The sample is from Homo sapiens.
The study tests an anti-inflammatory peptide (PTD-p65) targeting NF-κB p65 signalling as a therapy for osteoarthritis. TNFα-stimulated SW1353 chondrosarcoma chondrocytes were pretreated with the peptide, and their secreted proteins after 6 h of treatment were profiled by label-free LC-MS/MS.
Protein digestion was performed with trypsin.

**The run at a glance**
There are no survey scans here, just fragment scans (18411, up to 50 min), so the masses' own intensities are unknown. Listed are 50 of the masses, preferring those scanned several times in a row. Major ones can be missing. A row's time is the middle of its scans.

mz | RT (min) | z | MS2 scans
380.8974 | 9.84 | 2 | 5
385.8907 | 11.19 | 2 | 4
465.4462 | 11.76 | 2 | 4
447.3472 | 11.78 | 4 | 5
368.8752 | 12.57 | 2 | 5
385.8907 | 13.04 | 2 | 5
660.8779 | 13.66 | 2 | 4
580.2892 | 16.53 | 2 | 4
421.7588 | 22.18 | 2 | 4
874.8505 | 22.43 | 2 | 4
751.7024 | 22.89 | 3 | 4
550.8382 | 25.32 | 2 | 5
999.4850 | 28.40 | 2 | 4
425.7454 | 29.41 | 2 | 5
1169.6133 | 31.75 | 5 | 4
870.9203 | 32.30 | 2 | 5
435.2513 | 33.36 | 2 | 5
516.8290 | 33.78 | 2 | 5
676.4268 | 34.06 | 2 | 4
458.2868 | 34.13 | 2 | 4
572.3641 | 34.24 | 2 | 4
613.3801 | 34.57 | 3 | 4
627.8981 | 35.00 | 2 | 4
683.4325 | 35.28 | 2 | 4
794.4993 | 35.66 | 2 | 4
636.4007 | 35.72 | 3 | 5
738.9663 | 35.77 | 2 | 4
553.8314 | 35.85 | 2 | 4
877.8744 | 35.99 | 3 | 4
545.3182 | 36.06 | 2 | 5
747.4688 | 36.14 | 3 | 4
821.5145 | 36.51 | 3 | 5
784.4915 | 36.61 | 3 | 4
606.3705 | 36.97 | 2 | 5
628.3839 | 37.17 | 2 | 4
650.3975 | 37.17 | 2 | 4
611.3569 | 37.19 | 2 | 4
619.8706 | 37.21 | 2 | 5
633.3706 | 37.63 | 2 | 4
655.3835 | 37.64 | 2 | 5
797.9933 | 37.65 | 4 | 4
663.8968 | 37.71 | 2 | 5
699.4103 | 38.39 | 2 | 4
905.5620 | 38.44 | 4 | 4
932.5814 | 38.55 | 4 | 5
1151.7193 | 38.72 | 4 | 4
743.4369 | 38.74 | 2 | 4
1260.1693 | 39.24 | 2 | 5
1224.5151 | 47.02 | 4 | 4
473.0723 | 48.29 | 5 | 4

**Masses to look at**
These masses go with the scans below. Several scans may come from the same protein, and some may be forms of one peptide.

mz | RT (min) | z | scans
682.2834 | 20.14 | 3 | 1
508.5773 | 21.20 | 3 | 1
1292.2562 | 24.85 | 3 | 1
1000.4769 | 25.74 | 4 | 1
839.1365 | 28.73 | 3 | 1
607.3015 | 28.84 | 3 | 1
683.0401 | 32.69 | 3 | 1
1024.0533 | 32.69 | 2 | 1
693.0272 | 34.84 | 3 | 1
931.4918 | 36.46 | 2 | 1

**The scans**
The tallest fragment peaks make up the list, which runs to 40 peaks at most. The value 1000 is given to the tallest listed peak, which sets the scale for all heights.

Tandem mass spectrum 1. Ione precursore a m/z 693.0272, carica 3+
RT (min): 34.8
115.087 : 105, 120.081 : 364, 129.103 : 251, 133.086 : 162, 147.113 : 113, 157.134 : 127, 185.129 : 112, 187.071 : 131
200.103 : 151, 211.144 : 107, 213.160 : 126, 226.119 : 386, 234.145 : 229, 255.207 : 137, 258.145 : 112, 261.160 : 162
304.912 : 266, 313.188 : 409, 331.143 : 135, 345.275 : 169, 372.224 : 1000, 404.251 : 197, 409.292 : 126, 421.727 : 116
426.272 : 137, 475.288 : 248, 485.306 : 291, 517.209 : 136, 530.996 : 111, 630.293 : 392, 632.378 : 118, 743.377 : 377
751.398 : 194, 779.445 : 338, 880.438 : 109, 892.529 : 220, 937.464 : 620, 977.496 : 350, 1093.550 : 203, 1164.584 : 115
Fragment ions: y1 +K at 147.113, y2 +S at 234.145, y4 +GI at 404.251, y5 +A at 475.288, y7 +FE at 751.398, y8 +E at 880.438, y9 +G at 937.464, y11 +GV at 1093.550, y12 +A at 1164.584, b2 +AD at 187.071, b5 +C[+57.0215]AV at 517.209, b6 +L at 630.293, b7 +I at 743.377, y1-H2O at 129.103, int AAG at 200.103, int GIS at 258.145, int C[+57.0215]AV at 331.143, imm F at 120.081
Candidate: ADC[+57.0215]AVLIVAAGVGEFEAGISK (firm)
From: Elongation factor 1-alpha 1 (EEF1A1, P68104) (or a close relative)

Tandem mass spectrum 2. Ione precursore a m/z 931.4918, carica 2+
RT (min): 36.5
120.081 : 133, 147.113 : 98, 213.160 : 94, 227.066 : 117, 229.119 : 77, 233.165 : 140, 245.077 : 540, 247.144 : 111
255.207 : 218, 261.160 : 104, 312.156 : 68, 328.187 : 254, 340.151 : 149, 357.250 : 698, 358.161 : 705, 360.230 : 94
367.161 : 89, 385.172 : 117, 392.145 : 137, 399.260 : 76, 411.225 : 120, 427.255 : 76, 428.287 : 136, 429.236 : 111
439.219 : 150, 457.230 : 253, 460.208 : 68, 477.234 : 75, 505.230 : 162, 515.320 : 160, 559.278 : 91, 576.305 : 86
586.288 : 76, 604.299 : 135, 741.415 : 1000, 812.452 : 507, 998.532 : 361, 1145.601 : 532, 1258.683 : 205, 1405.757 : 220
Fragment ions: y1 +K at 147.113, y3 +PL at 357.250, y4 +A at 428.287, y5 +S at 515.320, y7 +PE at 741.415, y8 +A at 812.452, y9 +W at 998.532, y10 +F at 1145.601, y11 +I at 1258.683, y12 +F at 1405.757, b2 +ED at 245.077, b3 +L at 358.161, b4 +V at 457.230, b5 +F at 604.299, b2-H2O at 227.066, b3-H2O at 340.151, b4-H2O at 439.219, b5-H2O at 586.288, a4 at 429.236, a5 at 576.305, int LV at 213.160, int DL at 229.119, int FI-CO at 233.165, int VF at 247.144, int FI at 261.160, int DLV at 328.187, int LVF at 360.230, int APES at 385.172, imm F at 120.081
Candidate: EDLVFIFWAPESAPLK (firm)
From: Cofilin-1 (CFL1, P23528) (or a close relative)

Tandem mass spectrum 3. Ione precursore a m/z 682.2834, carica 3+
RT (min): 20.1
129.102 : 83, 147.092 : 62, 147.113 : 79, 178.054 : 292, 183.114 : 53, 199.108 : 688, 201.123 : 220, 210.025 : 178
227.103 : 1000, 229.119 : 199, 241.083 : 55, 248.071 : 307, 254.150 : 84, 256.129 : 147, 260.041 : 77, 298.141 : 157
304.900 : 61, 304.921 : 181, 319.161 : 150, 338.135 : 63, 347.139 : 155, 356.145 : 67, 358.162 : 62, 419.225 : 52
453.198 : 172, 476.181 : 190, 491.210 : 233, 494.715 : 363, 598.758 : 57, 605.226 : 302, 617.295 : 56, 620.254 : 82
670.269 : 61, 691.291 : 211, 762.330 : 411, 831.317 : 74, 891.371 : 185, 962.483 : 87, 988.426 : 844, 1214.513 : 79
Fragment ions: y1 +K at 147.113, y3 +GD at 319.161, y5 +GD at 491.210, y6 +E at 620.254, y7 +A at 691.291, y8 +A at 762.330, y9 +E at 891.371, y10 +P at 988.426, y10(2+) at 494.715, y12 +PE at 1214.513, b2 +SC[+57.0215] at 248.071, b3 +V at 347.139, b4 +E at 476.181, b5 +E at 605.226, b7 +PE at 831.317, y1-H2O at 129.102, y12-H2O(2+) at 598.758, int EP-CO at 199.108, int VE-CO at 201.123, int EP at 227.103, int VE at 229.119, int PEA at 298.141, int EEP-H2O at 338.135, int EEP at 356.145, int VEE at 358.162, int EPEP at 453.198
Candidate: SC[+57.0215]VEEPEPEPEAAEGDGDK (firm)
From: Hepatoma-derived growth factor (HDGF, P51858)

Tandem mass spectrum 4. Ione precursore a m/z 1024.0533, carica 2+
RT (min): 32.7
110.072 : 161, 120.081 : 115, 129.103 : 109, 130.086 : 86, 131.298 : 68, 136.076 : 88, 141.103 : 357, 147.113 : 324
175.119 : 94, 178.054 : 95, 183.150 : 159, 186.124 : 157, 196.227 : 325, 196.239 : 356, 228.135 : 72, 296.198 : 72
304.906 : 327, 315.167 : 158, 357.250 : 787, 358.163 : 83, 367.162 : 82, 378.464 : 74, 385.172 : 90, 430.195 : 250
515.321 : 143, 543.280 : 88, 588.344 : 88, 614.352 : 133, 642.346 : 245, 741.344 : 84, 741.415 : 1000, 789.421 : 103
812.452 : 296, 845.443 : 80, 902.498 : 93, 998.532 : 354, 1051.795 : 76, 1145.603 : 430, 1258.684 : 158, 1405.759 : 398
Relative to scan 2, this peptide measures about 185.12 Da heavier. Recurring here: that scan's y3, y5, y7, y8, y9, y10, y11 and y12. Shifted by that mass: that scan's b2 to 430.195 (b3 here), b3 to 543.280 (b4 here), b4 to 642.346 (b5 here), b5 to 789.421 (b6 here).
Fragment ions: y1 +K at 147.113, y3 +PL at 357.250, y5 +SA at 515.321, y7 +PE at 741.415, y8 +A at 812.452, y9 +W at 998.532, y10 +F at 1145.603, y11 +I at 1258.684, y12 +F at 1405.759, b1 +[+57.0215]-K at 186.124, b2 +E at 315.167, b3 +D at 430.195, b4 +L at 543.280, b5 +V at 642.346, b6 +F at 789.421, b7 +I at 902.498, y1-H2O at 129.103, y1-NH3 at 130.086, a5 at 614.352, int EDL at 358.163, int APES at 385.172, imm F at 120.081
Candidate: [+57.0215]-KEDLVFIFWAPESAPLK (good)
From: Cofilin-1 (CFL1, P23528) (or a close relative)

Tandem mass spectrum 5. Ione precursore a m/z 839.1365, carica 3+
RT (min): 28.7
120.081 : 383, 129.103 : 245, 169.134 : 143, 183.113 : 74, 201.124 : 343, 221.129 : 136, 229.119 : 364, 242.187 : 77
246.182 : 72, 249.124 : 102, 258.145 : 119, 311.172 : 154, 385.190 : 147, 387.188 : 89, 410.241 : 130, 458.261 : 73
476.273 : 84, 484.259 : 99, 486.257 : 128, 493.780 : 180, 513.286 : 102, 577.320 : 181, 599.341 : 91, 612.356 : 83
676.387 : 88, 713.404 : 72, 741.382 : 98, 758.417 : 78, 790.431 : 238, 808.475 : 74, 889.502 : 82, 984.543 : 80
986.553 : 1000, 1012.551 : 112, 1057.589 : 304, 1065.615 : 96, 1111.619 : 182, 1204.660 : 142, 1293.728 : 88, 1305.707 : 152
Fragment ions: y2 +VK at 246.182, y4 +TE at 476.273, y5 +T at 577.320, y6 +V at 676.387, y7 +N at 790.431, y8 +V at 889.502, y9 +P at 986.553, y9(2+) at 493.780, y10 +A at 1057.589, y11 +F at 1204.660, y12 +T at 1305.707, b2 +VE at 229.119, b4 +TG at 387.188, b5 +V at 486.257, b6 +L at 599.341, b10 at 1012.551, b11 +V at 1111.619, y1-H2O at 129.103, y4-H2O at 458.261, b13-H2O at 1293.728, a2 at 201.124, int TF-CO at 221.129, int LK at 242.187, int TF at 249.124, int TGV at 258.145, int PVN at 311.172, int PGMV at 385.190, int PVNV at 410.241, int PGMVV at 484.259, imm F at 120.081
Candidate: VETGVLKPGMVVTFAPVNVTTEVK (firm)
From: Elongation factor 1-alpha 1 (EEF1A1, P68104) (or a close relative)

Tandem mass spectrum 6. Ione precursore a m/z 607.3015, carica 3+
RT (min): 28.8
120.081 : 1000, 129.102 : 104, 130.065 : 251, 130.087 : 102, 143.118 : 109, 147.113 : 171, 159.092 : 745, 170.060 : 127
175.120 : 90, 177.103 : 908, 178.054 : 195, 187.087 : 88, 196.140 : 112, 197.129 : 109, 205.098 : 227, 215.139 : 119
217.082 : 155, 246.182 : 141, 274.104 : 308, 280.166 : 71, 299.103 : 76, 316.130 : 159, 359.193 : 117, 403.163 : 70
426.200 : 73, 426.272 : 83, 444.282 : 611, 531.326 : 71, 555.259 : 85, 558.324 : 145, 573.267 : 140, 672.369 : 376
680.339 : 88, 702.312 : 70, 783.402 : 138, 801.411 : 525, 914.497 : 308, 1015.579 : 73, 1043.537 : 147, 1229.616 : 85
Fragment ions: y1 +K at 147.113, y2 +V at 246.182, y4 +PT at 444.282, y5 +N at 558.324, y6 +N at 672.369, y7 +E at 801.411, y8 +I at 914.497, y9 +E at 1043.537, y10 +W at 1229.616, b2 +GF at 205.098, y1-H2O at 129.102, y1-NH3 at 130.087, y4-H2O at 426.272, y7-H2O at 783.402, b2-H2O at 187.087, b4-H2O at 403.163, b6-H2O at 573.267, a2 at 177.103, int SE at 217.082, int SEG at 274.104, int WE at 316.130, imm F at 120.081, imm W at 159.092
Candidate: GFSEGLWEIENNPTVK (firm)
From: Hepatoma-derived growth factor (HDGF, P51858)

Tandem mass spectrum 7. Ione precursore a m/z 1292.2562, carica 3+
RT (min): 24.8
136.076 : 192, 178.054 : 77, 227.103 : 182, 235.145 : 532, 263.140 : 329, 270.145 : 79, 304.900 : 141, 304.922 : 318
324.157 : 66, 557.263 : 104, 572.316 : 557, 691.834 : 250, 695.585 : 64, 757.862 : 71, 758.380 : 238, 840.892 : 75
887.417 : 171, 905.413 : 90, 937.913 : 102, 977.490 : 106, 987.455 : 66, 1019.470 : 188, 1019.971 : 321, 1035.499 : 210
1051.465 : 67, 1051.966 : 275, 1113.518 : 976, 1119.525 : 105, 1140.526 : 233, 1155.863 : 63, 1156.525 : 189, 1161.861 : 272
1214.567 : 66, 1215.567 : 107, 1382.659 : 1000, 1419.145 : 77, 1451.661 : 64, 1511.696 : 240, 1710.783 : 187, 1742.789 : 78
Fragment ions: y5 at 572.316, y7 +GE at 758.380, y8 +E at 887.417, y10 +PE at 1113.518, y10(2+) at 557.263, y11 +T at 1214.567, y13 +PA at 1382.659, y13(2+) at 691.834, y14 +E at 1511.696, y31(3+) at 1161.861, b2 +YV at 263.140, a2 at 235.145, int EP at 227.103, int PAT at 270.145, int EPP at 324.157, imm Y at 136.076
Candidate: YVEPPEM[+15.9949]IGPM[+15.9949]RPEQFSDEVEPATPEEGEPATQR (tentative)
From: G antigen 13 (GAGE13, Q4V321) (or a close relative), if the peptide is right

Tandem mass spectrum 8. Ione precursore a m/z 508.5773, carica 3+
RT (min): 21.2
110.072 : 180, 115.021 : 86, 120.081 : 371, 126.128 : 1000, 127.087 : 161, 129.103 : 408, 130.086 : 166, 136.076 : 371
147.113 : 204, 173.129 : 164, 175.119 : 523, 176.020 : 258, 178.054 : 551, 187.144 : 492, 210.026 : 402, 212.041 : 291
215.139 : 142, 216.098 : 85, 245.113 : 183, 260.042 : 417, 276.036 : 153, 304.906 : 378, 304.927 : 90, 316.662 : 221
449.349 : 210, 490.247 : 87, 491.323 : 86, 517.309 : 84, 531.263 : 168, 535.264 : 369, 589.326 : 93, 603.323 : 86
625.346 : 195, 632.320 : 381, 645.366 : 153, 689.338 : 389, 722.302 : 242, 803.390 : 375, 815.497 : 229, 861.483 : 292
Fragment ions: y1 +R at 175.119, y4 +SIC[+57.0215] at 535.264, y5 +P at 632.320, y5(2+) at 316.662, y6 +G at 689.338, b5 at 722.302, imm Y at 136.076
Candidate: KDYE[+57.0215]EIGPSIC[+57.0215]R (speculative) or KDYEE[+57.0215]IGPSIC[+57.0215]R (speculative) or KD[+57.0215]YEEIGPSIC[+57.0215]R (speculative) or [+57.0215]-KDYEEIGPSIC[+57.0215]R (speculative)
From: Actin-related protein 3 (ACTR3, P61158), if the peptide is right

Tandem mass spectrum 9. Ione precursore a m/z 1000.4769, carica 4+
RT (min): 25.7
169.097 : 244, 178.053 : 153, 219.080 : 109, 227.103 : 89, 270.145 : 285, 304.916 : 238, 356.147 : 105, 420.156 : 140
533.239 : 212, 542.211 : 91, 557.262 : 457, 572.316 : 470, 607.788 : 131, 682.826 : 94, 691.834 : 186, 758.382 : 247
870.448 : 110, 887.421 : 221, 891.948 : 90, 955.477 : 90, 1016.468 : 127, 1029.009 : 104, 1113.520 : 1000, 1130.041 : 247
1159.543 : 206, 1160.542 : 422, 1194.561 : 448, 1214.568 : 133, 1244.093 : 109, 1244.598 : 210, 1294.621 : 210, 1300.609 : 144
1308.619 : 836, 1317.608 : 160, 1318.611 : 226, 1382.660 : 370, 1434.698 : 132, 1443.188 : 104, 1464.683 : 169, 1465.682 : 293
Fragment ions: y5 at 572.316, y7 +GE at 758.382, y8 +E at 887.421, y9 +E at 1016.468, y10 +P at 1113.520, y10(2+) at 557.262, y11 +T at 1214.568, y11(2+) at 607.788, y13 +PA at 1382.660, y13(2+) at 691.834, b7 at 870.448, b16(2+) at 955.477, b17(2+) +F at 1029.009, b19(2+) +SD at 1130.041, b20(2+) +E at 1194.561, b21(2+) +V at 1244.093, b22(2+) +E at 1308.619, b25(2+) +PAT at 1443.188, y13-H2O(2+) at 682.826, int PA at 169.097, int PE at 227.103, int PAT at 270.145, int PEE at 356.147, int PEEGE at 542.211, b21(2+)+i at 1244.598
Candidate: RYVQPPEMIGPMRPEQFSDEVEPATPEEGEPATQR picked at isotope +1 (good)
From: G antigen 12G (GAGE12G, P0CL81) (or a close relative)

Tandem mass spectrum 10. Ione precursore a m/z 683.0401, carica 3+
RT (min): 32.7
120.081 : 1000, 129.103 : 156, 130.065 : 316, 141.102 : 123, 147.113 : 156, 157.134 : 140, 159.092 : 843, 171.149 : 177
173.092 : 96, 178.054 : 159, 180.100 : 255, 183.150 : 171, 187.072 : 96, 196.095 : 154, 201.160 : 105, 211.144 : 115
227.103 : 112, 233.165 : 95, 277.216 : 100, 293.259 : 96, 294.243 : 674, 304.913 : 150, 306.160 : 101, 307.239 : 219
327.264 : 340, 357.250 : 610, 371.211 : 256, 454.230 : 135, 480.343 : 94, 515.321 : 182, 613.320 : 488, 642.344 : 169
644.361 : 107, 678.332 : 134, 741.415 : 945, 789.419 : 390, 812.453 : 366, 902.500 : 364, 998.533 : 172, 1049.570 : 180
Fragment ions: y1 +K at 147.113, y3 +PL at 357.250, y5 +SA at 515.321, y6 +E at 644.361, y7 +P at 741.415, y7(2+) at 371.211, y8 +A at 812.453, y9 +W at 998.533, b5 at 642.344, b6 +F at 789.419, b7 +I at 902.500, b8 +F at 1049.570, y1-H2O at 129.103, int PL-CO at 183.150, int PL at 211.144, int PE at 227.103, imm F at 120.081, imm W at 159.092
Candidate: KE[+57.0215]DLVFIFWAPESAPLK (speculative) or [+57.0215]-KEDLVFIFWAPESAPLK (speculative) or KED[+57.0215]LVFIFWAPESAPLK (speculative)
From: Cofilin-1 (CFL1, P23528) (or a close relative), if the peptide is right

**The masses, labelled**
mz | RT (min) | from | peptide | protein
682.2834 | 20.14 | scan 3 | SC[+57.0215]VEEPEPEPEAAEGDGDK | HDGF
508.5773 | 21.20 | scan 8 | KDYE[+57.0215]EIGPSIC[+57.0215]R (only a guess) | ACTR3, if the peptide is right
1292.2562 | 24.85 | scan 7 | YVEPPEM[+15.9949]IGPM[+15.9949]RPEQFSDEVEPATPEEGEPATQR (uncertain) | GAGE13 (or a close relative), if the peptide is right
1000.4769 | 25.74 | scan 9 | RYVQPPEMIGPMRPEQFSDEVEPATPEEGEPATQR picked at isotope +1 | GAGE12G (or a close relative)
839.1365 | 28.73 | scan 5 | VETGVLKPGMVVTFAPVNVTTEVK | EEF1A1 (or a close relative)
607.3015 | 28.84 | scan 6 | GFSEGLWEIENNPTVK | HDGF
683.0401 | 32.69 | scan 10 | KE[+57.0215]DLVFIFWAPESAPLK (only a guess) | CFL1 (or a close relative), if the peptide is right
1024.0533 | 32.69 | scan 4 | [+57.0215]-KEDLVFIFWAPESAPLK | CFL1 (or a close relative)
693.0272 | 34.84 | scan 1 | ADC[+57.0215]AVLIVAAGVGEFEAGISK | EEF1A1 (or a close relative)
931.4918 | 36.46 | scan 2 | EDLVFIFWAPESAPLK | CFL1 (or a close relative)

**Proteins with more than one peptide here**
- Scans 1 and 5: 2 peptides of Elongation factor 1-alpha 1 (EEF1A1, P68104). These scans cover residues 109-129 and 267-290 of its 462 residues. Each could also come from a close relative.
- Scans 2 and 4: 2 peptides of Cofilin-1 (CFL1, P23528). These scans cover residues 96-112 of its 166 residues. Each could also come from a close relative. Scan 10 may belong here too.
- Scans 3 and 6: 2 peptides of Hepatoma-derived growth factor (HDGF, P51858). These scans cover residues 81-96 and 107-125 of its 240 residues.